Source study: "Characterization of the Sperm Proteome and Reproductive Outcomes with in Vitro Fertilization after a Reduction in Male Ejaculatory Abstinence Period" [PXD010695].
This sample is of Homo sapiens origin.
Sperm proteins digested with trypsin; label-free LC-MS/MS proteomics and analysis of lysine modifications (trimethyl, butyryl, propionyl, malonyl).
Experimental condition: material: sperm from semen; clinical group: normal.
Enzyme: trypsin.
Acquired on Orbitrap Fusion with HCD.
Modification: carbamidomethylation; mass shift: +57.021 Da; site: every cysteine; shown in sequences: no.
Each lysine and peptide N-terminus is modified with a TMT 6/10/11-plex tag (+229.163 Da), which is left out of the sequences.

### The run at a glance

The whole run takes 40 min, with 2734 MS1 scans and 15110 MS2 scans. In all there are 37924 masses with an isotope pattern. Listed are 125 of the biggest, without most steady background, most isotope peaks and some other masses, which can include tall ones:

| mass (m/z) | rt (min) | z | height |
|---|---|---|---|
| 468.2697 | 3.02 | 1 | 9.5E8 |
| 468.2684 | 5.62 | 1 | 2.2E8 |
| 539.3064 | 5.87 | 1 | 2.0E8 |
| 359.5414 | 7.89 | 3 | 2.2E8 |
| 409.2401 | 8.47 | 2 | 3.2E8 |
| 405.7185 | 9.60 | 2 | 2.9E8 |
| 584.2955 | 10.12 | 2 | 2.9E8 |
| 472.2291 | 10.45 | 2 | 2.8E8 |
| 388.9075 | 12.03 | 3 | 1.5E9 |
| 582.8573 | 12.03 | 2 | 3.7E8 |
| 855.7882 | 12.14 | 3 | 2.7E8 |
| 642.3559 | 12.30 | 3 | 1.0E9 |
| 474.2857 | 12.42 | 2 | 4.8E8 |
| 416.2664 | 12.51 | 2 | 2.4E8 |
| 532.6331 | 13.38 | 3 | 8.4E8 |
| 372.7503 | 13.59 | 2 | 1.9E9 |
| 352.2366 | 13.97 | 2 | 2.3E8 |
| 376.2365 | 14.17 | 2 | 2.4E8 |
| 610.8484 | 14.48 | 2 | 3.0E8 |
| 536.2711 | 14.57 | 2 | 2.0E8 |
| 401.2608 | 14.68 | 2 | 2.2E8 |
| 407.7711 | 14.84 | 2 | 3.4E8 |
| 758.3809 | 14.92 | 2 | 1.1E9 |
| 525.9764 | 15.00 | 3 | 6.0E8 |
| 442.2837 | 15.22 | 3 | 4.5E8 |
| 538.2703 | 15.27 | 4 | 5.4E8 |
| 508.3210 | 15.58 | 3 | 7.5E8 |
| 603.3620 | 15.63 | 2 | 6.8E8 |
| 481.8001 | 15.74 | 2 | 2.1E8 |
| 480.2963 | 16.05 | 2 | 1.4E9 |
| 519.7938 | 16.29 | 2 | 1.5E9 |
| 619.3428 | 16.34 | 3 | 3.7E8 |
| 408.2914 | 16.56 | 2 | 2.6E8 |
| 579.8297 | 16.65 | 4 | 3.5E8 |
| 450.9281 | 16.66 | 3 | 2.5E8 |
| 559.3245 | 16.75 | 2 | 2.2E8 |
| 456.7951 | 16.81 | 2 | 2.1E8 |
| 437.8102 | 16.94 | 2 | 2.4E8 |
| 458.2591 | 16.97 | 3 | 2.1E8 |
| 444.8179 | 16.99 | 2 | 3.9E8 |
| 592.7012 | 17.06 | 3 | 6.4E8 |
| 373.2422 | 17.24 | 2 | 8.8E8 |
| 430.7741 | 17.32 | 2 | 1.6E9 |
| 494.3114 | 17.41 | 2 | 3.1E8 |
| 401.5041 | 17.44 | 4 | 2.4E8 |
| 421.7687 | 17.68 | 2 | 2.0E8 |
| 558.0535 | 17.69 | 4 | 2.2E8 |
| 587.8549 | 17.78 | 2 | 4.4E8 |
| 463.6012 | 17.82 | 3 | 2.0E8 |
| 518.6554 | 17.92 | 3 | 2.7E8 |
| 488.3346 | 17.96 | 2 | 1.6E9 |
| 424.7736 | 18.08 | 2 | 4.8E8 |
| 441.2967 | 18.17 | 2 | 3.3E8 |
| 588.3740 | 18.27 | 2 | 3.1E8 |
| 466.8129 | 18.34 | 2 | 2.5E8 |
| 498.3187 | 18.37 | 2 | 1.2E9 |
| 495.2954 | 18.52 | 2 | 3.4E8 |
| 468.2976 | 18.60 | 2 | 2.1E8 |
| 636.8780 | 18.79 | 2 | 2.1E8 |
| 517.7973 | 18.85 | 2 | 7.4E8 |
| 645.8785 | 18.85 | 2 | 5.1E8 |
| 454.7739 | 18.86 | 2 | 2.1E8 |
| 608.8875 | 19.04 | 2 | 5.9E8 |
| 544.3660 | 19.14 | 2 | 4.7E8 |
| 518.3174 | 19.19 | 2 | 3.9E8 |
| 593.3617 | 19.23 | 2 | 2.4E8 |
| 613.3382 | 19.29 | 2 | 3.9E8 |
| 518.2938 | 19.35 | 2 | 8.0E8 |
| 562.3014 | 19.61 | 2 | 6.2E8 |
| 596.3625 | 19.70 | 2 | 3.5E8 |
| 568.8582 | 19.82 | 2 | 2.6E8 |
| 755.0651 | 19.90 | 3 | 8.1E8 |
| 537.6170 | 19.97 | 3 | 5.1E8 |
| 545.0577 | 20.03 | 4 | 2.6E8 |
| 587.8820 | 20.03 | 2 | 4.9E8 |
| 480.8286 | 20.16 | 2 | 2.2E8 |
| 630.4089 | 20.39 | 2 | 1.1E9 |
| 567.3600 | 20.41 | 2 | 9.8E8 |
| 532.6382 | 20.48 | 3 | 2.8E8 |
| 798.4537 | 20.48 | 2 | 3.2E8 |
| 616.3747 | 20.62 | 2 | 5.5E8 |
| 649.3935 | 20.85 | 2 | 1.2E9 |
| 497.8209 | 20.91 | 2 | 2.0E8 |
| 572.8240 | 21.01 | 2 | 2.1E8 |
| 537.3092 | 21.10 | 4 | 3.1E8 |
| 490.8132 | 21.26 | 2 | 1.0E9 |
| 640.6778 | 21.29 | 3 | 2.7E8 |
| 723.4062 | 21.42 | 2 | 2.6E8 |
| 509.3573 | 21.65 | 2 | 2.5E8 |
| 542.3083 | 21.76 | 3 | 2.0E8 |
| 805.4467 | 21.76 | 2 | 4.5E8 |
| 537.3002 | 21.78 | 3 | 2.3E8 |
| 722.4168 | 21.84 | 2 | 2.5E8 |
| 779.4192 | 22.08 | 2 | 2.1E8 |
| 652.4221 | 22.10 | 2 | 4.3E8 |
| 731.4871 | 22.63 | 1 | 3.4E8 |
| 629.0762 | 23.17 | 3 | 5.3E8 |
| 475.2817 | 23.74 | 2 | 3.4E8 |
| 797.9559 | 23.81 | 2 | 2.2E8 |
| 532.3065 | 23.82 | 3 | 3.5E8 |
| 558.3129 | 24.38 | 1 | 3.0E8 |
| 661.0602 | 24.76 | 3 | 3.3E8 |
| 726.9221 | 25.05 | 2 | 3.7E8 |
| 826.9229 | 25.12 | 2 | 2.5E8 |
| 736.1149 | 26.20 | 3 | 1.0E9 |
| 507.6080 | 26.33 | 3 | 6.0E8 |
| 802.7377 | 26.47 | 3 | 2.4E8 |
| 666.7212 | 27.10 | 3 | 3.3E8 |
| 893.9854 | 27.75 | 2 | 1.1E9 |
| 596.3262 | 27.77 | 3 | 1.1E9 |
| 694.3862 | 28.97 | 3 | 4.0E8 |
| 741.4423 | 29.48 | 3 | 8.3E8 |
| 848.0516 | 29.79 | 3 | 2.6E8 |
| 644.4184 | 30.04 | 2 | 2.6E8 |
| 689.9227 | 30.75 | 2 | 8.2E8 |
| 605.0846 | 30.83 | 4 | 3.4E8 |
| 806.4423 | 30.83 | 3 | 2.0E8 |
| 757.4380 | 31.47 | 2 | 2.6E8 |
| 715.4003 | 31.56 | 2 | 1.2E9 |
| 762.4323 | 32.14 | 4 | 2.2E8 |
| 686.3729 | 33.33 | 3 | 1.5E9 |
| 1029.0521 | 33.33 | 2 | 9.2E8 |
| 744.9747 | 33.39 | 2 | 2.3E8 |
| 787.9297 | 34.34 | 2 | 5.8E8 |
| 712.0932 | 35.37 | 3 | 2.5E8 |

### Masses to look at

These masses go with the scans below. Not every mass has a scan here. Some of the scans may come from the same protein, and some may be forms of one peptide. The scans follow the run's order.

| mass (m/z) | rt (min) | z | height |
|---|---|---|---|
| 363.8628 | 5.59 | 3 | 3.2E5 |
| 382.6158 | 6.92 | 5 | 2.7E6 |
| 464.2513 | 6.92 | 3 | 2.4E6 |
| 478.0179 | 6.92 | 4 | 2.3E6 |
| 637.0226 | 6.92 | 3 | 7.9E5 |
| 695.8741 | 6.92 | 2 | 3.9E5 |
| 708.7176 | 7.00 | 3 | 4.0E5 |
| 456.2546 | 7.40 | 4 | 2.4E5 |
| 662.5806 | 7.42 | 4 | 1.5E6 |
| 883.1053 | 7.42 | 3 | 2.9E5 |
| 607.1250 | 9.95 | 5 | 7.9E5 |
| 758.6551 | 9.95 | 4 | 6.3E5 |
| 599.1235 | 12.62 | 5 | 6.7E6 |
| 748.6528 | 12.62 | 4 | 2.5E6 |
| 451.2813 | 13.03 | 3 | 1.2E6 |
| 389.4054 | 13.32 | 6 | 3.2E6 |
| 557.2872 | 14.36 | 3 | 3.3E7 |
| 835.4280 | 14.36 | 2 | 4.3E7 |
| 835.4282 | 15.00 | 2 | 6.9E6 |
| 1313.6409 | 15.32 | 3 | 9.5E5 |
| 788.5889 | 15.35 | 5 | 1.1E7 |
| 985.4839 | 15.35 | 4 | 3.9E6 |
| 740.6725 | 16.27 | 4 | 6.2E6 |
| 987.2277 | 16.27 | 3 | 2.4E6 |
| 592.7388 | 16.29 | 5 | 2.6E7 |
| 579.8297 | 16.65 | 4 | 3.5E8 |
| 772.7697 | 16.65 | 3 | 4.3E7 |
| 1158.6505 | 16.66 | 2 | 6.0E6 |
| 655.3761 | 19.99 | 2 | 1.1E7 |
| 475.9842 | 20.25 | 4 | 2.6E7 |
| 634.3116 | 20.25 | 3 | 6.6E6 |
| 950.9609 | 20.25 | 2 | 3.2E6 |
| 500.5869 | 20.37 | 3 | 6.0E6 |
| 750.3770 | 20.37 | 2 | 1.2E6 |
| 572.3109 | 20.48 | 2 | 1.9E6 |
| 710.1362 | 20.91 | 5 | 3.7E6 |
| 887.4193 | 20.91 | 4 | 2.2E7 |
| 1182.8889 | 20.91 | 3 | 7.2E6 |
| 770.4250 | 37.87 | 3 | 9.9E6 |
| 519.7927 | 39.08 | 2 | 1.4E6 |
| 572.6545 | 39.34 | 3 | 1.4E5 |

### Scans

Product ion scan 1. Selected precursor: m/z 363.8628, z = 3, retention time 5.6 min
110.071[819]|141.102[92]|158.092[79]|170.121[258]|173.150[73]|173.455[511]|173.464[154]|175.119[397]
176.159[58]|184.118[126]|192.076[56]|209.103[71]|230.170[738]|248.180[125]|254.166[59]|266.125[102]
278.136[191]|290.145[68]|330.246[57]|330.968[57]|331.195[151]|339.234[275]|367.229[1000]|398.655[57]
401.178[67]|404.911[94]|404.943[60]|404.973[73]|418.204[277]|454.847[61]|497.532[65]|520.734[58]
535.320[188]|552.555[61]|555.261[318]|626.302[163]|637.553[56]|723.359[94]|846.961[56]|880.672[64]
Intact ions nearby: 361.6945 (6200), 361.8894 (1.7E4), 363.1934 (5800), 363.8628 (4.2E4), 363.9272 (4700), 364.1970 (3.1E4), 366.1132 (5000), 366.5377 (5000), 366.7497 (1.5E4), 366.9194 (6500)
Fragment assignments: H immonium at 110.071, y1-NH3 at 158.092, y1 at 175.119, b1^2 at 184.118, internal-AH at 209.103, whole tag at 230.170, internal-HQ at 266.125, y4^2 at 278.136, y2 at 290.145, a1 at 339.234, b1 at 367.229, y3-NH3 at 401.178, y3 at 418.204, b3 at 535.320, y4 at 555.261, y5 at 626.302, y6 at 723.359
Suggested sequence: HPAHQDR
Confidence: very high
Alternatives: none
Source protein: Semenogelin-2 (SEMG2, Q02383)

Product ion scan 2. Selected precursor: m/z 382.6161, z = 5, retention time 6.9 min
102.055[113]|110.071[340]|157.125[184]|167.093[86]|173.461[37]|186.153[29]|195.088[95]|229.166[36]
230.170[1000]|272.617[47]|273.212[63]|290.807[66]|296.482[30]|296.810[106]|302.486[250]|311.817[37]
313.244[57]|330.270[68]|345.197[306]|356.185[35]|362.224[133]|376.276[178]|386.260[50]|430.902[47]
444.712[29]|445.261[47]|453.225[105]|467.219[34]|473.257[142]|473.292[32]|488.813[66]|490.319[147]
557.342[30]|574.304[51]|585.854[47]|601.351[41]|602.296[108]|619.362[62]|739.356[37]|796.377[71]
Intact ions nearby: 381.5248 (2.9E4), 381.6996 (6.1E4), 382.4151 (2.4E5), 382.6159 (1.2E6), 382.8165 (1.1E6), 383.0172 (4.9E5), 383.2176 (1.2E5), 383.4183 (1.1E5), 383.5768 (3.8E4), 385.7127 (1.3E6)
Fragment assignments: E immonium at 102.055, H immonium at 110.071, internal-HG-CO at 167.093, internal-HG at 195.088, whole tag at 230.170, b6^3 at 311.817, b1 at 345.197, y1 at 376.276, b7^3 at 430.902, a2 at 445.261, b6^2 at 467.219, b2 at 473.257, y2-NH3 at 473.292, y4^2 at 488.813, y2 at 490.319, y5^2 at 557.342, a3 at 574.304, y6^2 at 585.854, y3-H2O at 601.351, b3 at 602.296, y3 at 619.362, b4 at 739.356, b5 at 796.377
Suggested sequence: DQEHGHKENK
Confidence: very high
Alternatives: none
Source protein: Semenogelin-2 (SEMG2, Q02383)

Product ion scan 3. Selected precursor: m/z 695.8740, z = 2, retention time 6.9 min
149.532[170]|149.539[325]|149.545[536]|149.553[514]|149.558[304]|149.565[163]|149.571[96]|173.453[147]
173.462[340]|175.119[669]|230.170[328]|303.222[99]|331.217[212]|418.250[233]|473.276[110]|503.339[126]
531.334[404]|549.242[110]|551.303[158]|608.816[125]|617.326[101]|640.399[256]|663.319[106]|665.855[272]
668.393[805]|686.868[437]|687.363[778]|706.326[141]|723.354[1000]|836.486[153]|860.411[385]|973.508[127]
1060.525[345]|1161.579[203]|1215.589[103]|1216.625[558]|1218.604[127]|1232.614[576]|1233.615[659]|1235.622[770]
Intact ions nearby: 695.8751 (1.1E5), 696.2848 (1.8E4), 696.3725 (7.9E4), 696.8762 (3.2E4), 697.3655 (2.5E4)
Against scan 1, this peptide measures about 301.17 Da heavier. Recurring here: that scan's y1 and y6. Shifted by that mass: scan 1's b1 to 668.393 (b4 here), b3 to 836.486 (b6 here).
Fragment assignments: y1 at 175.119, whole tag at 230.170, a1 at 303.222, b1 at 331.217, b2 at 418.250, a3 at 503.339, b3 at 531.334, internal-PAHQD at 549.242, b8^2 at 551.303, b9^2 at 608.816, a4 at 640.399, b4 at 668.393, prec-H2O^2 at 686.868, prec-NH3^2 at 687.363, y6-NH3 at 706.326, y6 at 723.354, b6 at 836.486, y7 at 860.411, y9 at 1060.525, b9 at 1216.625
Suggested sequence: TSLHPAHQDR
Confidence: very high
Alternatives: none
Source protein: Semenogelin-2 (SEMG2, Q02383)

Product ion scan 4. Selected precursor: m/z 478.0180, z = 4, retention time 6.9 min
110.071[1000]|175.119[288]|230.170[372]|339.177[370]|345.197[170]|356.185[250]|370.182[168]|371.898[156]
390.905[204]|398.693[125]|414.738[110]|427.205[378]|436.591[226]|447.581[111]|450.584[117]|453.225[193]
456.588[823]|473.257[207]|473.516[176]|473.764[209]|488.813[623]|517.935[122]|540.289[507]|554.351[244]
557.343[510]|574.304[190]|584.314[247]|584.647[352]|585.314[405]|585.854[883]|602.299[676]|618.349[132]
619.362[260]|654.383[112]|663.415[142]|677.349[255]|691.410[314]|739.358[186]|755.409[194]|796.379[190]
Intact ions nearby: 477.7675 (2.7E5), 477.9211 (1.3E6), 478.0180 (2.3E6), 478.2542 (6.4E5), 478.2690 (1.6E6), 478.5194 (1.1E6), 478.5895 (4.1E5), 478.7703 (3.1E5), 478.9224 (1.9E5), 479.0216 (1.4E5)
The same neutral mass as scan 2, in a different charge state and at about the same time. Shared peaks include scan 2's b2, b3, b4, b5, y3, y4^2, y5^2 and y6^2.
Fragment assignments: H immonium at 110.071, whole tag at 230.170, b1 at 345.197, b4^2 at 370.182, y5^3 at 371.898, y6^3 at 390.905, b5^2 at 398.693, y7^3 at 436.591, b2 at 473.257, prec-H2O^4 at 473.516, prec-NH3^4 at 473.764, y4^2 at 488.813, y5^2 at 557.343, a3 at 574.304, y6^2 at 585.854, b3 at 602.299, y3 at 619.362, y7^2 at 654.383, b4 at 739.358, b5 at 796.379
Suggested sequence: DQEHGHKENK
Confidence: very high
Alternatives: none
Source protein: Semenogelin-2 (SEMG2, Q02383)

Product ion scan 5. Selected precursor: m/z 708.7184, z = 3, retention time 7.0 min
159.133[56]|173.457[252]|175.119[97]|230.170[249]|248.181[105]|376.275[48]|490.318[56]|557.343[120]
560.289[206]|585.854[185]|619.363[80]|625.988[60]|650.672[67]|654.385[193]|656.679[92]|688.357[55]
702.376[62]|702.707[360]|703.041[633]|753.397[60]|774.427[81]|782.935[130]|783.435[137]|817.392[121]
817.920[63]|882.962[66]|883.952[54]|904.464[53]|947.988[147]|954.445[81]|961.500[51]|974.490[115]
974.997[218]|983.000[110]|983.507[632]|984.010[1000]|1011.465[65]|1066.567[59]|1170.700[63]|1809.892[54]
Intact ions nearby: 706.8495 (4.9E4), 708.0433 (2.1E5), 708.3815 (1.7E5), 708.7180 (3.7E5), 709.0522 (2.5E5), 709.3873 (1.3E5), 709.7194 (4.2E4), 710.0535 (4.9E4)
Against scan 2, the neutral mass is about 215.09 Da heavier. Shared peaks include scan 2's y1, y2, y3, y5^2 and y6^2. Shifted by that mass: that scan's b1 to 560.289 (b3 here), b3 to 817.392 (b5 here), b4 to 954.445 (b6 here), b5 to 1011.465 (b7 here).
Fragment assignments: whole tag at 230.170, y1 at 376.275, y2 at 490.318, y5^2 at 557.343, b3 at 560.289, y6^2 at 585.854, y3 at 619.363, y7^2 at 654.385, prec-H2O^3 at 702.707, prec-NH3^3 at 703.041, b9^2 at 753.397, y9-NH3^2 at 774.427, y9^2 at 782.935, y9^2+i at 783.435, b5 at 817.392, b10^2 at 817.920, b6 at 954.445, b7 at 1011.465, y6 at 1170.700
Suggested sequence: SQDQEHGHKENK
Confidence: very high
Alternatives: none
Source protein: Semenogelin-2 (SEMG2, Q02383)

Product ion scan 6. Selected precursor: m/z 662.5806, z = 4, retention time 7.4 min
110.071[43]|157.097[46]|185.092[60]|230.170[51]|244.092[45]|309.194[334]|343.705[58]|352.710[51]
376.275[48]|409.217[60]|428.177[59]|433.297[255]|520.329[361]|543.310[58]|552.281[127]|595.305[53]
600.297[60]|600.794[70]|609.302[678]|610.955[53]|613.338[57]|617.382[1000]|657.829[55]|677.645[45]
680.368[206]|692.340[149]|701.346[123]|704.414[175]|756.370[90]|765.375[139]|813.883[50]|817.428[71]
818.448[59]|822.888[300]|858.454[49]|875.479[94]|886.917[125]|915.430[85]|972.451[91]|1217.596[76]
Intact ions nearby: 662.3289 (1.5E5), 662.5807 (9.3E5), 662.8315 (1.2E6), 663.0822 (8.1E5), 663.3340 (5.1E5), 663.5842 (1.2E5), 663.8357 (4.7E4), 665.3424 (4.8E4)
Fragment assignments: H immonium at 110.071, internal-PS-CO at 157.097, internal-PS at 185.092, whole tag at 230.170, internal-QD at 244.092, y4^2 at 309.194, y5-H2O^2 at 343.705, y5^2 at 352.710, y1 at 376.275, b6^2 at 409.217, internal-PSQD at 428.177, y2 at 433.297, y3 at 520.329, b4 at 543.310, b9^2 at 552.281, b10-H2O^2 at 600.297, b10-NH3^2 at 600.794, b10^2 at 609.302, y4 at 617.382, b11^2 at 657.829, b18^3 at 677.645, b5 at 680.368, b12-H2O^2 at 692.340, b12^2 at 701.346, y5 at 704.414, b13-H2O^2 at 756.370, b13^2 at 765.375, b14-H2O^2 at 813.883, b6 at 817.428, b14^2 at 822.888, y7-NH3 at 858.454, y7 at 875.479, b15^2 at 886.917, b16^2 at 915.430, b17^2 at 972.451, b10 at 1217.596
Suggested sequence: GGQAHHGTQNPSQDQGNSPSGK
Confidence: very high
Alternatives: none
Source protein: Semenogelin-2 (SEMG2, Q02383)

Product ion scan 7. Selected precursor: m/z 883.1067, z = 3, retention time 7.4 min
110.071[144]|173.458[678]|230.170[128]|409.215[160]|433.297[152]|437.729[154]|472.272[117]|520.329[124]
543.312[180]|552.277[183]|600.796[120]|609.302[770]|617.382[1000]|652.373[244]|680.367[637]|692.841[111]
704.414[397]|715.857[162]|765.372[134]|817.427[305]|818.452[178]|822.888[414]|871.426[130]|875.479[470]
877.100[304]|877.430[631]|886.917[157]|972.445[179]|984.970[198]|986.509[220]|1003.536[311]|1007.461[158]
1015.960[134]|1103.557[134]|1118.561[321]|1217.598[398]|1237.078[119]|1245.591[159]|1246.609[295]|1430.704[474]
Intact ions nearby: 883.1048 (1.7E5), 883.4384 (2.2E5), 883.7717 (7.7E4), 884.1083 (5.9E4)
The same neutral mass as scan 6, at another charge and at about the same time. Recurring here: that scan's b14^2, b15^2, b17^2, y2, y3, y4, y5 and y7.
Fragment assignments: H immonium at 110.071, whole tag at 230.170, b6^2 at 409.215, y2 at 433.297, b7^2 at 437.729, b3 at 472.272, y3 at 520.329, b4 at 543.312, b9^2 at 552.277, b10-NH3^2 at 600.796, b10^2 at 609.302, y4 at 617.382, a5 at 652.373, b5 at 680.367, y5 at 704.414, y12^2 at 715.857, b13^2 at 765.372, b6 at 817.427, y6 at 818.452, b14^2 at 822.888, y7 at 875.479, prec-H2O^3 at 877.100, prec-NH3^3 at 877.430, b15^2 at 886.917, b17^2 at 972.445, y8-NH3 at 986.509, y8 at 1003.536, b18-NH3^2 at 1007.461, b18^2 at 1015.960, b9 at 1103.557, y9 at 1118.561, b10 at 1217.598, y10 at 1246.609, y12 at 1430.704
Suggested sequence: GGQAHHGTQNPSQDQGNSPSGK
Confidence: very high
Alternatives: none
Source protein: Semenogelin-2 (SEMG2, Q02383)

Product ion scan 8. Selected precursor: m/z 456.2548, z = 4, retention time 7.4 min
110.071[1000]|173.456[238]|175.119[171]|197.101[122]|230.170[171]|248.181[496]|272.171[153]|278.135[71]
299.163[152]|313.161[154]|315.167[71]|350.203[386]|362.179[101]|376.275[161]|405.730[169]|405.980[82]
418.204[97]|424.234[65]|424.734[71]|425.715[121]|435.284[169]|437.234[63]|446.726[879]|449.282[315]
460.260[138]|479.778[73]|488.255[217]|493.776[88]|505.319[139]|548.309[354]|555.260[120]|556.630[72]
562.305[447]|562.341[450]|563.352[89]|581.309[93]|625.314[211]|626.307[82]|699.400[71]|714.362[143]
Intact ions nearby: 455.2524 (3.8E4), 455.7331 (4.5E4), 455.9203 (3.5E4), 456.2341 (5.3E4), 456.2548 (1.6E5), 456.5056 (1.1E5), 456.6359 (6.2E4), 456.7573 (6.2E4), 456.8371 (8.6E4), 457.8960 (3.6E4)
Fragment assignments: H immonium at 110.071, whole tag at 230.170, y4^2 at 350.203, y1 at 376.275, b5^2 at 437.234, b2 at 460.260, b6^2 at 493.776, y2 at 505.319, b7^2 at 562.305, y3 at 562.341, y4 at 699.400
Suggested sequence: TEERQLHHGEK
Confidence: very high
Alternatives: none
Source protein: Semenogelin-2 (SEMG2, Q02383)

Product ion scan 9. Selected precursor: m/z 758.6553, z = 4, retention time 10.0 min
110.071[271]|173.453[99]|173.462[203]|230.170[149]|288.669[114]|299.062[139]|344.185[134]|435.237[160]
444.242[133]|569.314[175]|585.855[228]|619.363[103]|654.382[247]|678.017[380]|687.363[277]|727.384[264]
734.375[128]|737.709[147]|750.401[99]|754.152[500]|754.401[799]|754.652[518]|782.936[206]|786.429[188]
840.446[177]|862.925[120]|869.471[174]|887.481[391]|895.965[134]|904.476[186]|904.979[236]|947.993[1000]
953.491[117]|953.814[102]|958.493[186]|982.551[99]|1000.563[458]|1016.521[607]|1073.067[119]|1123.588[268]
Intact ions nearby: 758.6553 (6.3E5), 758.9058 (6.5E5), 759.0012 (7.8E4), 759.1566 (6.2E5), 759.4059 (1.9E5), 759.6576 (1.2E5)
Against scan 5, the neutral mass is about 907.46 Da heavier. Recurring here: scan 5's y3, y6^2, y7^2 and y9^2.
Fragment assignments: H immonium at 110.071, whole tag at 230.170, b8^2 at 569.314, y6^2 at 585.855, y3 at 619.363, y7^2 at 654.382, y13^3 at 678.017, b4 at 687.363, b11^2 at 734.375, prec-H2O^4 at 754.152, prec-NH3^4 at 754.401, prec-NH3^4+i at 754.652, y9^2 at 782.936, b5 at 786.429, y10^2 at 840.446, b13^2 at 862.925, b6-H2O at 869.471, b6 at 887.481, y11-NH3^2 at 895.965, y11^2 at 904.476, y11^2+i at 904.979, y12^2 at 947.993, b7-H2O at 982.551, b7 at 1000.563, y13^2 at 1016.521, y14^2 at 1073.067, y15^2 at 1123.588
Suggested sequence: SQNQVTIHSQDQEHGHKENK
Confidence: very high
Alternatives: none
Source protein: Semenogelin-2 (SEMG2, Q02383)

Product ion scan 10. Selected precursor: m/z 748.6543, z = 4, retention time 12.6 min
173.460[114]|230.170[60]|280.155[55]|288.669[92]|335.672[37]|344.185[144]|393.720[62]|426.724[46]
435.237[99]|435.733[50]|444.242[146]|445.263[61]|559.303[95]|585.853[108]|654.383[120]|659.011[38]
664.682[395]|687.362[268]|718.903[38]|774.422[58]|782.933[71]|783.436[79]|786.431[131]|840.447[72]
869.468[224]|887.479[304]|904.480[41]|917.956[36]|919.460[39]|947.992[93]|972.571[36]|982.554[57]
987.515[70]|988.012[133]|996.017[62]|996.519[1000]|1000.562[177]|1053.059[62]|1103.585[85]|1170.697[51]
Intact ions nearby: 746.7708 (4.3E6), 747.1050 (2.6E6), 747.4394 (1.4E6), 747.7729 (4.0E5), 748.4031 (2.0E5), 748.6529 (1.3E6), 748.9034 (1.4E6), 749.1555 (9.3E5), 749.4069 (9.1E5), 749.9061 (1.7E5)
Compared with scan 5, the neutral mass is about 867.45 Da heavier. The peaks in common include that scan's y6, y6^2, y7^2 and y9^2.
Fragment assignments: whole tag at 230.170, b2 at 445.263, b3 at 559.303, y6^2 at 585.853, y7^2 at 654.383, y13^3 at 664.682, b4 at 687.362, y8^2 at 718.903, y9-NH3^2 at 774.422, y9^2 at 782.933, y9^2+i at 783.436, b5 at 786.431, y10^2 at 840.447, b6-H2O at 869.468, b6 at 887.479, y11^2 at 904.480, y12^2 at 947.992, a7 at 972.571, b7-H2O at 982.554, y13-H2O^2 at 987.515, y13-NH3^2 at 988.012, y13^2 at 996.519, b7 at 1000.562, y14^2 at 1053.059, y15^2 at 1103.585, y6 at 1170.697
Suggested sequence: SQNQVTIPSQDQEHGHKENK
Confidence: very high
Alternatives: none
Source protein: Semenogelin-2 (SEMG2, Q02383)

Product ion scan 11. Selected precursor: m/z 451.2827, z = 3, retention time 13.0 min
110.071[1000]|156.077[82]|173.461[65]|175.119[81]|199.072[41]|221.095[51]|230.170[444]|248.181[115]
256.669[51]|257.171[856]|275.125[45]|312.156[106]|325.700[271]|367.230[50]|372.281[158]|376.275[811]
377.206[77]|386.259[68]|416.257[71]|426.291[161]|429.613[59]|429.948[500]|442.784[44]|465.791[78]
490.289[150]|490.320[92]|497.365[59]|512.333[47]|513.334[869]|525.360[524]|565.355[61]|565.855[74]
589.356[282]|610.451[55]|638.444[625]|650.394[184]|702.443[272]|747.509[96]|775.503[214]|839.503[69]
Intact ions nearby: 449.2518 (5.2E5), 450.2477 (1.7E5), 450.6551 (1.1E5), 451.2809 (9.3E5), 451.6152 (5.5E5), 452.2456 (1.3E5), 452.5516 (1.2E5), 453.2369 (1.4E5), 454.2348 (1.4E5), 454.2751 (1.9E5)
Fragment assignments: H immonium at 110.071, whole tag at 230.170, y2^2 at 257.171, internal-HH at 275.125, y3^2 at 325.700, y1 at 376.275, b1 at 377.206, b2-CH4SO at 426.291, prec-CH4SO^3 at 429.948, b2 at 490.289, y2 at 513.334, b3-CH4SO at 525.360, b3 at 589.356, b4-CH4SO at 638.444, y3 at 650.394, b4 at 702.443, b5-CH4SO at 775.503, b5 at 839.503
Suggested sequence: M[Oxidation]IVIHHK
Confidence: very high
Alternatives: none
Source protein: Semenogelin-2 (SEMG2, Q02383)

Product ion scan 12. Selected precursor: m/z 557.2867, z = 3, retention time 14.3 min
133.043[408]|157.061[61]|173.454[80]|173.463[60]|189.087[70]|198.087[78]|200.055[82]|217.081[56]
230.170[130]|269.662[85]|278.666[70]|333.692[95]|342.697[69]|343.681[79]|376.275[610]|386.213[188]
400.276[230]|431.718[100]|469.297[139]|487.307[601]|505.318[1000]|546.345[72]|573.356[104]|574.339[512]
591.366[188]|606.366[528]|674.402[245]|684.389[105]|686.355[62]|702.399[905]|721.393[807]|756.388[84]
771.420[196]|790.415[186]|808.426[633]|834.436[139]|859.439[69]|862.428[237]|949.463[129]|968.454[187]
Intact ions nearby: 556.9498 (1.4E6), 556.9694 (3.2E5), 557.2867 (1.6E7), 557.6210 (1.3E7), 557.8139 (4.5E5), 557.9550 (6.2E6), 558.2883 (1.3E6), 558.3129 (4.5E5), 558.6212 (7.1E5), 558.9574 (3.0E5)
Fragment assignments: C(cam) immonium at 133.043, internal-N[Deamidated]T-CO at 189.087, internal-N[Deamidated]T at 217.081, whole tag at 230.170, y1 at 376.275, b2 at 400.276, b3-H2O at 469.297, b3 at 487.307, y2 at 505.318, a4 at 546.345, b4 at 574.339, y3 at 606.366, a5 at 674.402, b5-H2O at 684.389, b5 at 702.399, y4 at 721.393, y5-H2O at 790.415, y5 at 808.426, a6 at 834.436, b6 at 862.428, b7 at 949.463, y6 at 968.454
Suggested sequence: GLSSQCSN[Deamidated]TEK
Confidence: very high
Alternatives: none
Source protein: Semenogelin-2 (SEMG2, Q02383)

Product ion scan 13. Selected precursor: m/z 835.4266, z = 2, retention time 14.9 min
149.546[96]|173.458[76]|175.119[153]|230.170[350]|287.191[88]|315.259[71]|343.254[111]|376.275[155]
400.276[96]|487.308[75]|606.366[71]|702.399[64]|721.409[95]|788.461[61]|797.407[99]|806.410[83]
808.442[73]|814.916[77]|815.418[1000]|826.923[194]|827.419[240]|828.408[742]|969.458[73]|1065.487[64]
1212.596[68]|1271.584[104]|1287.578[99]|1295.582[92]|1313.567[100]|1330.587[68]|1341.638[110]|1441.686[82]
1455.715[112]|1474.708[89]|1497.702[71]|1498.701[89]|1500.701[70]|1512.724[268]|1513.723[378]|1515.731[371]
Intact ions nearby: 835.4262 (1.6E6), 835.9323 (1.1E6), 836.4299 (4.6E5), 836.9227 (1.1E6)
Same neutral mass as scan 12, at another charge. Shared peaks include that scan's b2, b3, b5, y1 and y3.
Fragment assignments: whole tag at 230.170, b1 at 287.191, y1 at 376.275, b2 at 400.276, b3 at 487.308, y3 at 606.366, b5 at 702.399
Suggested sequence: GLSSQCSN[Deamidated]TEK
Confidence: low
Alternatives: none
Source protein: Semenogelin-2 (SEMG2, Q02383), if the peptide is right

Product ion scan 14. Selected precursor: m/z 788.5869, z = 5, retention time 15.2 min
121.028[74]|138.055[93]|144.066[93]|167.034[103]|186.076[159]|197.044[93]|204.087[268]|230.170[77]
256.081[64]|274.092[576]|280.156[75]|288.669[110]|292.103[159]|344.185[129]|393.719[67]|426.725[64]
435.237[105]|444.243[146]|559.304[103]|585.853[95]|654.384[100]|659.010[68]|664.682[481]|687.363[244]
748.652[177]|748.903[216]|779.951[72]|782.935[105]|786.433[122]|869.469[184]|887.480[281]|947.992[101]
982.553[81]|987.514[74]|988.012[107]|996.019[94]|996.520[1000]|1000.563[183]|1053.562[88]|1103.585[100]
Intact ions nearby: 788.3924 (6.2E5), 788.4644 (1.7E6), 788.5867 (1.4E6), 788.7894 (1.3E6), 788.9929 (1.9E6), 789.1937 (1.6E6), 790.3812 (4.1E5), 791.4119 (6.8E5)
Fragment assignments: HexNAc fragment at 138.055, HexNAc fragment at 144.066, HexNAc-H2O at 186.076, HexNAc at 204.087, whole tag at 230.170, NeuAc-H2O at 274.092, NeuAc at 292.103, b3 at 559.304, y6^2 at 585.853, y7^2 at 654.384, y13^3 at 664.682, b4 at 687.363, Y0^4 at 748.652, Y0^4+i at 748.903, y9^2 at 782.935, b5 at 786.433, b6-H2O at 869.469, b6 at 887.480, y12^2 at 947.992, b7-H2O at 982.553, y13-H2O^2 at 987.514, y13-NH3^2 at 988.012, y13^2 at 996.520, b7 at 1000.563, y15^2 at 1103.585
Suggested sequence: SQNQVTIPSQDQEHGHKENK plus O-linked sugar of composition HexNAc1Hex1NeuAc2 (+947.323 Da), site not determined
Confidence: high
Alternatives: none
Source protein: Semenogelin-2 (SEMG2, Q02383)

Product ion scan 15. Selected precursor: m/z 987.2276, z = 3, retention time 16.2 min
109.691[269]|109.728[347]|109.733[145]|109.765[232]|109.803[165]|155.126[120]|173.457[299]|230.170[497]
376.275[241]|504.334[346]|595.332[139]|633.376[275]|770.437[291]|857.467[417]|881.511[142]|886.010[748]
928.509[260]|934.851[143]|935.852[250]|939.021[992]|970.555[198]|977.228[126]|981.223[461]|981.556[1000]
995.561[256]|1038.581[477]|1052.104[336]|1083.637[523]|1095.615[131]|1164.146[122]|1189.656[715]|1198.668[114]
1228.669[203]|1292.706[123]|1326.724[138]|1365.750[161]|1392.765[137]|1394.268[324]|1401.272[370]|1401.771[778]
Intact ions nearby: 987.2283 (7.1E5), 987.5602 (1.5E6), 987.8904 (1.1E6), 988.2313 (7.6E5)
Fragment assignments: whole tag at 230.170, y1 at 376.275, y2 at 504.334, b8^2 at 595.332, y3 at 633.376, y4 at 770.437, y5 at 857.467, b11^2 at 881.511, y11^2 at 886.010, b12^2 at 939.021, y6 at 970.555, prec-H2O^3 at 981.223, prec-NH3^3 at 981.556, b13^2 at 995.561, b14^2 at 1052.104, y7 at 1083.637, b15^2 at 1095.615, b16^2 at 1164.146, b8 at 1189.656, y8 at 1198.668, b17^2 at 1228.669, b18^2 at 1292.706, y9 at 1326.724
Suggested sequence: GKSGQSADSKQDLLSHEQK
Confidence: very high
Alternatives: none
Source protein: Semenogelin-2 (SEMG2, Q02383)

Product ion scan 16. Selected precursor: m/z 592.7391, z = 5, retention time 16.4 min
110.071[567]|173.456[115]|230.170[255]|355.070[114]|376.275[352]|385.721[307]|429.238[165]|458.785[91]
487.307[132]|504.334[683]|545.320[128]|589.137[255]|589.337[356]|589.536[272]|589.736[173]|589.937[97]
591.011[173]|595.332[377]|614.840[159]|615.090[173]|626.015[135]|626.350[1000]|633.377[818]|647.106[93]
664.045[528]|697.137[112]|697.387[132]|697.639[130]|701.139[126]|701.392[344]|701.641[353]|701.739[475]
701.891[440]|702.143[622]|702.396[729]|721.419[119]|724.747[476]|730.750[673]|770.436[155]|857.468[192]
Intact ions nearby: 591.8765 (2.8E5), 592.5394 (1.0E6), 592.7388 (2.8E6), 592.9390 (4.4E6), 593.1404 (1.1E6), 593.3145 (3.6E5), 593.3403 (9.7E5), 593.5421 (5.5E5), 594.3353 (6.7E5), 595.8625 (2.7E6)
The same neutral mass as scan 15, in a different charge state and at about the same time. Recurring here: that scan's b8^2, y1, y2, y3, y4 and y5.
Fragment assignments: H immonium at 110.071, whole tag at 230.170, y1 at 376.275, y4^2 at 385.721, y5^2 at 429.238, b5^2 at 458.785, y2-NH3 at 487.307, y2 at 504.334, b10^3 at 545.320, prec-H2O^5 at 589.137, prec-NH3^5 at 589.337, prec-NH3^5+i at 589.536, prec-NH3^5+2i at 589.736, prec-NH3^5+3i at 589.937, y11^3 at 591.011, b8^2 at 595.332, b12^3 at 626.350, y3 at 633.377, b13^3 at 664.045, b14^3 at 701.739, b15^3 at 730.750, y4 at 770.436, y5 at 857.468
Suggested sequence: GKSGQSADSKQDLLSHEQK
Confidence: very high
Alternatives: none
Source protein: Semenogelin-2 (SEMG2, Q02383)

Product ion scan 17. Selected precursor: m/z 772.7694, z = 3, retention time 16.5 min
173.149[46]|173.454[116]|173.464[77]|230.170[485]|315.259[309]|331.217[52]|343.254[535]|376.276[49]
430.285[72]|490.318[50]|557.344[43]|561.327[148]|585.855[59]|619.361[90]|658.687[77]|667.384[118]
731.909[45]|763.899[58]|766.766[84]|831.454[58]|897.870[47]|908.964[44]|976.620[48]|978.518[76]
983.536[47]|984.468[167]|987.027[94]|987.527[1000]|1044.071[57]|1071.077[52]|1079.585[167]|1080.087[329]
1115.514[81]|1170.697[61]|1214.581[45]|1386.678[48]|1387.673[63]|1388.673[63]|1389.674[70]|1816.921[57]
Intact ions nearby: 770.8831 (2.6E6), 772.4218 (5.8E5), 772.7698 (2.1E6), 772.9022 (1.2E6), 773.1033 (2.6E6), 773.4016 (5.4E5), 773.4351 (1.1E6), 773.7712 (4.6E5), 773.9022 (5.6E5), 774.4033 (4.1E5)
Fragment assignments: whole tag at 230.170, a1 at 315.259, b1 at 343.254, y1 at 376.276, y2 at 490.318, y5^2 at 557.344, y6^2 at 585.855, y3 at 619.361, y13^3 at 658.687, y7^2 at 667.384, y8^2 at 731.909, prec-H2O^3 at 766.766, y10^2 at 831.454, y4 at 976.620, y13-H2O^2 at 978.518, b7 at 983.536, y13^2 at 987.527, y6 at 1170.697
Suggested sequence: IPSQAQEYGHKENK
Confidence: very high
Alternatives: none
Source protein: Semenogelin-2 (SEMG2, Q02383)
Likely interfering peptide: TVMPPAEQEASR, 2+, precursor 772.90. Ions: b2 at 430.285, b3 at 561.327, y9 at 984.468, y10 at 1115.514, y11 at 1214.581

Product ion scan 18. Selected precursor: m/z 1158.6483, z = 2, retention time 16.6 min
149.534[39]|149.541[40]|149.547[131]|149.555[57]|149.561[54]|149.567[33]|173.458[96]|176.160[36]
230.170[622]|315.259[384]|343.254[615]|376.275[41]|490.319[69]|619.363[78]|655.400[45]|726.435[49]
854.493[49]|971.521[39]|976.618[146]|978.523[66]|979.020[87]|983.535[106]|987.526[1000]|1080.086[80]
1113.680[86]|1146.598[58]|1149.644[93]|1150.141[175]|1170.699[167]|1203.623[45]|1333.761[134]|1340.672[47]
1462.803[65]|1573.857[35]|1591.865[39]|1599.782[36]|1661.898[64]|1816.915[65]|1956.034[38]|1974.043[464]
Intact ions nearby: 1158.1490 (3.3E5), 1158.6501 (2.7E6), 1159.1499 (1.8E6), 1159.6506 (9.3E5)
Same neutral mass as scan 17, in a different charge state and at about the same time. Recurring here: scan 17's b1, b7, y1, y2, y3, y4, y6 and y13^2.
Fragment assignments: whole tag at 230.170, a1 at 315.259, b1 at 343.254, y1 at 376.275, y2 at 490.319, y3 at 619.363, b4 at 655.400, b5 at 726.435, b6 at 854.493, y4 at 976.618, y13-H2O^2 at 978.523, y13-NH3^2 at 979.020, b7 at 983.535, y13^2 at 987.526, y5 at 1113.680, b8 at 1146.598, prec-H2O^2 at 1149.644, prec-NH3^2 at 1150.141, y6 at 1170.699, b9 at 1203.623, y7 at 1333.761, b10 at 1340.672, y8 at 1462.803, y10 at 1661.898, y13-H2O at 1956.034, y13 at 1974.043
Suggested sequence: IPSQAQEYGHKENK
Confidence: very high
Alternatives: none
Source protein: Semenogelin-2 (SEMG2, Q02383)

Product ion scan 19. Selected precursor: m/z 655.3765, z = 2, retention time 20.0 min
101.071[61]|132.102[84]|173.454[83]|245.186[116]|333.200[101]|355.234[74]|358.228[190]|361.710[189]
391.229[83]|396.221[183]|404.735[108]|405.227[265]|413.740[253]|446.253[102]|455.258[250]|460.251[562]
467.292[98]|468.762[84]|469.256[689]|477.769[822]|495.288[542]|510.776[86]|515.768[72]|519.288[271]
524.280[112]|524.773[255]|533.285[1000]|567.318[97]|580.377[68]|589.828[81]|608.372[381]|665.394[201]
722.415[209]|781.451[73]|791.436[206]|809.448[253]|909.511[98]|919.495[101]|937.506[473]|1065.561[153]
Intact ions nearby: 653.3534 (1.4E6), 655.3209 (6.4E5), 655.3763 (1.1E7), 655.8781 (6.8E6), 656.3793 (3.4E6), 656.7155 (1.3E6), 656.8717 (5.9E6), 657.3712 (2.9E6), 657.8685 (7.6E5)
Fragment assignments: Q immonium at 101.071, y1 at 132.102, y2 at 245.186, y3-H2O at 355.234, b1 at 358.228, b5^2 at 361.710, b6-H2O^2 at 396.221, b6^2 at 405.227, b7-H2O^2 at 460.251, a2 at 467.292, b7^2 at 469.256, b2 at 495.288, b8-H2O^2 at 524.280, b8-NH3^2 at 524.773, b8^2 at 533.285, a3 at 580.377, b9^2 at 589.828, b3 at 608.372, b4 at 665.394, b5 at 722.415, a6 at 781.451, b6-H2O at 791.436, b6 at 809.448, a7 at 909.511, b7-H2O at 919.495, b7 at 937.506, b8 at 1065.561
Suggested sequence: QHLGGSQQLL
Confidence: very high
Alternatives: none
Source protein: Semenogelin-2 (SEMG2, Q02383)

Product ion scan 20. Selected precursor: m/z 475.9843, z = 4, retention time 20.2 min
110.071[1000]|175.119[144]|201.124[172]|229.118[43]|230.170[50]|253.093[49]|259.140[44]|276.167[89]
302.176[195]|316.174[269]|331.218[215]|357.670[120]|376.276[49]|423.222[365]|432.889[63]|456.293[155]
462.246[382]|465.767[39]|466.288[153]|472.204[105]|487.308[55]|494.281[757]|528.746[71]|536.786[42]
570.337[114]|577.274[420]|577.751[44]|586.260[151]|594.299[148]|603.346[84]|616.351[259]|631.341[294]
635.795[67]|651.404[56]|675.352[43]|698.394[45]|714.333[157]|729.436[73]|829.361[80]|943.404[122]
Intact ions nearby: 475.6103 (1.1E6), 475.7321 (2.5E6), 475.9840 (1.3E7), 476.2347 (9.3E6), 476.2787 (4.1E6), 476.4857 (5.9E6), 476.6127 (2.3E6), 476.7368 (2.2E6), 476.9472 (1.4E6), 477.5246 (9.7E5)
Fragment assignments: H immonium at 110.071, y1 at 175.119, internal-DI-CO at 201.124, internal-DI at 229.118, whole tag at 230.170, internal-DH at 253.093, y2-NH3 at 259.140, y2 at 276.167, b3^2 at 316.174, b1 at 331.218, y5^2 at 357.670, b5^2 at 423.222, y3 at 462.246, a2 at 466.288, y7^2 at 472.204, b2 at 494.281, y8^2 at 528.746, b7^2 at 536.786, y4 at 577.274, y9-NH3^2 at 577.751, y9^2 at 586.260, b8^2 at 594.299, a3 at 603.346, b3 at 631.341, y10^2 at 635.795, y5 at 714.333, y6 at 829.361, y7 at 943.404
Suggested sequence: TYHVDINDHDWTR
Confidence: very high
Alternatives: none
Source protein: Semenogelin-2 (SEMG2, Q02383)

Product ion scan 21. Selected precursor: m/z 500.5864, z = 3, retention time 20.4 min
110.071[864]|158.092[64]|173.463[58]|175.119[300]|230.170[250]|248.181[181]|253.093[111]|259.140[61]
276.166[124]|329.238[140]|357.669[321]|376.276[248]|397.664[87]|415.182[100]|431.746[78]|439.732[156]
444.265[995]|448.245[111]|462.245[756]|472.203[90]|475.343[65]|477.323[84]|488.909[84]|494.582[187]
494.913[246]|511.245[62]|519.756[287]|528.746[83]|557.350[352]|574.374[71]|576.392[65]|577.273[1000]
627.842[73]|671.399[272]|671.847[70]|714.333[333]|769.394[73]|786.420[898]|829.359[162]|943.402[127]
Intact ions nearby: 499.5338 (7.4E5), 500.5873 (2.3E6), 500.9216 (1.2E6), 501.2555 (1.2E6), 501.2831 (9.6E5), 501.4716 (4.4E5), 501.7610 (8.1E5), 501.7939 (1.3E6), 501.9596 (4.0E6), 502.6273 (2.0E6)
Relative to scan 20, this peptide measures about 401.17 Da lighter. Recurring here: that scan's y3, y4, y5, y5^2, y6, y7, y7^2 and y8^2.
Fragment assignments: H immonium at 110.071, y1-NH3 at 158.092, y1 at 175.119, whole tag at 230.170, internal-DH at 253.093, y2-NH3 at 259.140, y2 at 276.166, b1 at 329.238, y5^2 at 357.669, y6^2 at 415.182, b2 at 444.265, y3 at 462.245, y7^2 at 472.203, prec-H2O^3 at 494.582, prec-NH3^3 at 494.913, b7-NH3^2 at 511.245, b7^2 at 519.756, y8^2 at 528.746, b3 at 557.350, y4 at 577.273, b4 at 671.399, y5 at 714.333, b5-NH3 at 769.394, b5 at 786.420, y6 at 829.359, y7 at 943.402
Suggested sequence: VDINDHDWTR
Confidence: very high
Alternatives: none
Source protein: Semenogelin-2 (SEMG2, Q02383)

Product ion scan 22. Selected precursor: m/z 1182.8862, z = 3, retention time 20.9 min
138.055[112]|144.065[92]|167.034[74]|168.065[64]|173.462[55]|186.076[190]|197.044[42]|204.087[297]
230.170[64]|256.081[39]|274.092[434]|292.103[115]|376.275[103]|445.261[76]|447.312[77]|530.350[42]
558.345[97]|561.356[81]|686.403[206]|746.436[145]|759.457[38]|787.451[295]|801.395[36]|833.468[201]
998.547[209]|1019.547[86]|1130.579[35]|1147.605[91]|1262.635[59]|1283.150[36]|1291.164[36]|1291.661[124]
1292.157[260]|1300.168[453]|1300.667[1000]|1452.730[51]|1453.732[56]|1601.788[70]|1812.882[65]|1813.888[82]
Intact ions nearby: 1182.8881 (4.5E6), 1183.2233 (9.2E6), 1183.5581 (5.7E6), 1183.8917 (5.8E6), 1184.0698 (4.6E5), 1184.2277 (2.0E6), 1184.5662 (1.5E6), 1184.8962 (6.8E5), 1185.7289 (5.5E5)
Fragment assignments: HexNAc fragment at 138.055, HexNAc fragment at 144.065, HexNAc-2H2O at 168.065, HexNAc-H2O at 186.076, HexNAc at 204.087, whole tag at 230.170, NeuAc-H2O at 274.092, NeuAc at 292.103, y1 at 376.275, b2 at 445.261, y2 at 447.312, a3 at 530.350, b3 at 558.345, y3 at 561.356, b4 at 686.403, y5 at 746.436, a5 at 759.457, b5 at 787.451, y12^2 at 801.395, y6 at 833.468, b7 at 998.547, y7 at 1019.547, y8-NH3 at 1130.579, y8 at 1147.605, y9 at 1262.635, Y0^2 at 1300.168, Y0^2+i at 1300.667, b11 at 1452.730, b11+i at 1453.732, y12 at 1601.788, y14 at 1812.882, y14+i at 1813.888
Suggested sequence: SQIQTPNPNQDQWSGQNAK and O-linked sugar of composition HexNAc1Hex1NeuAc2 (+947.323 Da), position not fixed by the fragments
Confidence: high
Alternatives: none
Source protein: Semenogelin-2 (SEMG2, Q02383)

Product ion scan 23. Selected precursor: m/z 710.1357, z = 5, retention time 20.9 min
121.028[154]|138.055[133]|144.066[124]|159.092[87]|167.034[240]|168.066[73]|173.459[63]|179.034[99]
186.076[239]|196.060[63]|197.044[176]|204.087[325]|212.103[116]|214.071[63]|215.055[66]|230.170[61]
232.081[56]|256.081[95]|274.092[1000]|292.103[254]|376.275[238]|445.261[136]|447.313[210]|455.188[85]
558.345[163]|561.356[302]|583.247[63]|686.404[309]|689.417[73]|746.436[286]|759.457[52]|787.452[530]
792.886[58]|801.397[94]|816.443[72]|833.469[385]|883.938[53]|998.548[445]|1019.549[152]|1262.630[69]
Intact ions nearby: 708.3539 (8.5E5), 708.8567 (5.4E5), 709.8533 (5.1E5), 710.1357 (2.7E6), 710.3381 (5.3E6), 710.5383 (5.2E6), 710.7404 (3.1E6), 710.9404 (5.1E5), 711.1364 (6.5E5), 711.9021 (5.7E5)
Fragment assignments: none
Suggested sequence: no reliable match

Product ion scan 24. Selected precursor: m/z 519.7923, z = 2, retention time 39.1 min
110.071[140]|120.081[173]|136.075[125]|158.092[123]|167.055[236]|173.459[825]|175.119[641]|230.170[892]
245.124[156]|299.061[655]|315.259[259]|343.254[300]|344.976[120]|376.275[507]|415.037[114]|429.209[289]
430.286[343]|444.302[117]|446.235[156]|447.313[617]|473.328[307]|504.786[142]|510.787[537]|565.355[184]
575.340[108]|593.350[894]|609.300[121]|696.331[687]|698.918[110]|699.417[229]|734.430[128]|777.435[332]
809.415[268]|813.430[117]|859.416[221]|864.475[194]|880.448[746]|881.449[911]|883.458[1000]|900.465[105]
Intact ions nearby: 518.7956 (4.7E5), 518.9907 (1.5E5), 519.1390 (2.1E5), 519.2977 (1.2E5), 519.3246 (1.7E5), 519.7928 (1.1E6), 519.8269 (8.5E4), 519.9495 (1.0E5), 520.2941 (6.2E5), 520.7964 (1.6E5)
Fragment assignments: Y immonium at 136.075, y1-NH3 at 158.092, y1 at 175.119, whole tag at 230.170, y2-NH3 at 245.124, a1 at 315.259, b1 at 343.254, y4-NH3 at 429.209, b2 at 430.286, y4 at 446.235, prec-H2O^2 at 510.787, a3 at 565.355, b3-H2O at 575.340, b3 at 593.350, y5 at 609.300, y6 at 696.331, b5 at 777.435, b6 at 864.475
Suggested sequence: ISYPSSR
Confidence: very high
Alternatives: none
Source protein: Semenogelin-2 (SEMG2, Q02383)

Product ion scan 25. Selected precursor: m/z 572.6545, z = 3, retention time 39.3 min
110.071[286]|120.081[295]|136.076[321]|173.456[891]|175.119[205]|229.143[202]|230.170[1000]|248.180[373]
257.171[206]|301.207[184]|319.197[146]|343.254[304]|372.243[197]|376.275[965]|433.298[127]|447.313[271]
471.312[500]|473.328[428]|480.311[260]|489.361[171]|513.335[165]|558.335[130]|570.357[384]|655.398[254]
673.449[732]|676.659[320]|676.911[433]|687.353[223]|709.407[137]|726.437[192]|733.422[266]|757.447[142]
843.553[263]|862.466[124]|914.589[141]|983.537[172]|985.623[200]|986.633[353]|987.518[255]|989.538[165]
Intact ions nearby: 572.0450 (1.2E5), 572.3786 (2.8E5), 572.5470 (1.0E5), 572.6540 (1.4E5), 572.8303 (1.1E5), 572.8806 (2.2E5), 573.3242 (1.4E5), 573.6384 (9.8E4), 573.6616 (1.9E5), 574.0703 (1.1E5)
Compared with scan 18, the neutral mass is about 600.34 Da lighter. Shared peaks include scan 18's b1, b4, b5, b7 and y1. Shifted by that mass, divided by the ion's charge: that scan's y5 to 513.335 (y2 here), y6 to 570.357 (y3 here), y7 to 733.422 (y4 here), y8 to 862.466 (y5 here), y13^2 to 687.353 (y10^2 here).
Fragment assignments: H immonium at 110.071, Y immonium at 136.076, whole tag at 230.170, y2^2 at 257.171, b1 at 343.254, y1 at 376.275, y2 at 513.335, y3 at 570.357, b4 at 655.398, y10^2 at 687.353, b5-NH3 at 709.407, b5 at 726.437, y4 at 733.422, y5 at 862.466, b7 at 983.537
Suggested sequence: IPSQAQEYGHK
Confidence: very high
Alternatives: none
Source protein: Semenogelin-2 (SEMG2, Q02383)

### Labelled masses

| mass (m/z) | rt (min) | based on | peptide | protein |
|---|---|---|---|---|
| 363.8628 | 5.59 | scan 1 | HPAHQDR | SEMG2 |
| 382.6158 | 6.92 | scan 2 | DQEHGHKENK | SEMG2 |
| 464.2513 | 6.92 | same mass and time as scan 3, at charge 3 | TSLHPAHQDR | SEMG2 |
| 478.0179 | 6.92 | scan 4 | DQEHGHKENK | SEMG2 |
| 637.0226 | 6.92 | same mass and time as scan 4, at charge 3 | DQEHGHKENK | SEMG2 |
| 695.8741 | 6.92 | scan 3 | TSLHPAHQDR | SEMG2 |
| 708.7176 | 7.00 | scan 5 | SQDQEHGHKENK | SEMG2 |
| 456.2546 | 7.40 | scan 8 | TEERQLHHGEK | SEMG2 |
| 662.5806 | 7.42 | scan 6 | GGQAHHGTQNPSQDQGNSPSGK | SEMG2 |
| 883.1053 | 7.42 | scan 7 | GGQAHHGTQNPSQDQGNSPSGK | SEMG2 |
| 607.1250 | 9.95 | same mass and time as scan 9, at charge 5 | SQNQVTIHSQDQEHGHKENK | SEMG2 |
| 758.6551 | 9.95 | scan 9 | SQNQVTIHSQDQEHGHKENK | SEMG2 |
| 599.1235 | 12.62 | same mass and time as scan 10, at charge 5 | SQNQVTIPSQDQEHGHKENK | SEMG2 |
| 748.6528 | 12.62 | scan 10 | SQNQVTIPSQDQEHGHKENK | SEMG2 |
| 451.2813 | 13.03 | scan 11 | M[Oxidation]IVIHHK | SEMG2 |
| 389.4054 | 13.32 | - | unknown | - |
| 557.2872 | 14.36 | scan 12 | GLSSQCSN[Deamidated]TEK | SEMG2 |
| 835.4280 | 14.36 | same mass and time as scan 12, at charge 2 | GLSSQCSN[Deamidated]TEK | SEMG2 |
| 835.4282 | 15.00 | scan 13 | GLSSQCSN[Deamidated]TEK (uncertain) | SEMG2, if the peptide is right |
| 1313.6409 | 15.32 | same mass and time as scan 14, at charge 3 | SQNQVTIPSQDQEHGHKENK and O-linked sugar of composition HexNAc1Hex1NeuAc2 (+947.323 Da), position not fixed by the fragments | SEMG2 |
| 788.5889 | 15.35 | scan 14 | SQNQVTIPSQDQEHGHKENK plus O-linked sugar of composition HexNAc1Hex1NeuAc2 (+947.323 Da), site not determined | SEMG2 |
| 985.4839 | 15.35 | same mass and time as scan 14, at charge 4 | SQNQVTIPSQDQEHGHKENK, carrying O-linked sugar of composition HexNAc1Hex1NeuAc2 (+947.323 Da) at an undetermined site | SEMG2 |
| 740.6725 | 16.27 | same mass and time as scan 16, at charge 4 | GKSGQSADSKQDLLSHEQK | SEMG2 |
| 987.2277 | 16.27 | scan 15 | GKSGQSADSKQDLLSHEQK | SEMG2 |
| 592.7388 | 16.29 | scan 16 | GKSGQSADSKQDLLSHEQK | SEMG2 |
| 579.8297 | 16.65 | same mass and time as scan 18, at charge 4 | IPSQAQEYGHKENK | SEMG2 |
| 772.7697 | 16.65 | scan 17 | IPSQAQEYGHKENK | SEMG2 |
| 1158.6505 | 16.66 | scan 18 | IPSQAQEYGHKENK | SEMG2 |
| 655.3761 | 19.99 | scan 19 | QHLGGSQQLL | SEMG2 |
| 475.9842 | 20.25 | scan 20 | TYHVDINDHDWTR | SEMG2 |
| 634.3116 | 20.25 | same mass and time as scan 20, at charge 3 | TYHVDINDHDWTR | SEMG2 |
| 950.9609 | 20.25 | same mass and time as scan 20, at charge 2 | TYHVDINDHDWTR | SEMG2 |
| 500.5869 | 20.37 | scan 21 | VDINDHDWTR | SEMG2 |
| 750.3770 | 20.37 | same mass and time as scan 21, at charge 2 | VDINDHDWTR | SEMG2 |
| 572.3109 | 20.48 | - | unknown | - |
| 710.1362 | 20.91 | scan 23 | unknown | - |
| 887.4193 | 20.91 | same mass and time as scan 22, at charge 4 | SQIQTPNPNQDQWSGQNAK with O-linked sugar of composition HexNAc1Hex1NeuAc2 (+947.323 Da) (unlocalised) | SEMG2 |
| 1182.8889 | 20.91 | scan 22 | SQIQTPNPNQDQWSGQNAK plus O-linked sugar of composition HexNAc1Hex1NeuAc2 (+947.323 Da), site not determined | SEMG2 |
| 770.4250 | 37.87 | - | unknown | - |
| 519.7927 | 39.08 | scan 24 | ISYPSSR | SEMG2 |
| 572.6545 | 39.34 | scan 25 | IPSQAQEYGHK | SEMG2 |

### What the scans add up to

- Scans 1, 2, 3, 4, 5, 6, 7, 8, 9, 10, 11, 12, 14, 15, 16, 17, 18, 19, 20, 21, 22, 24 and 25: 18 peptides of Semenogelin-2 (SEMG2, Q02383). These scans cover residues 68-80, 98-107, 125-164, 236-245, 286-303, 326-345, 392-405, 446-465 and 506-543 of its 582 residues. Scan 13 may belong here too.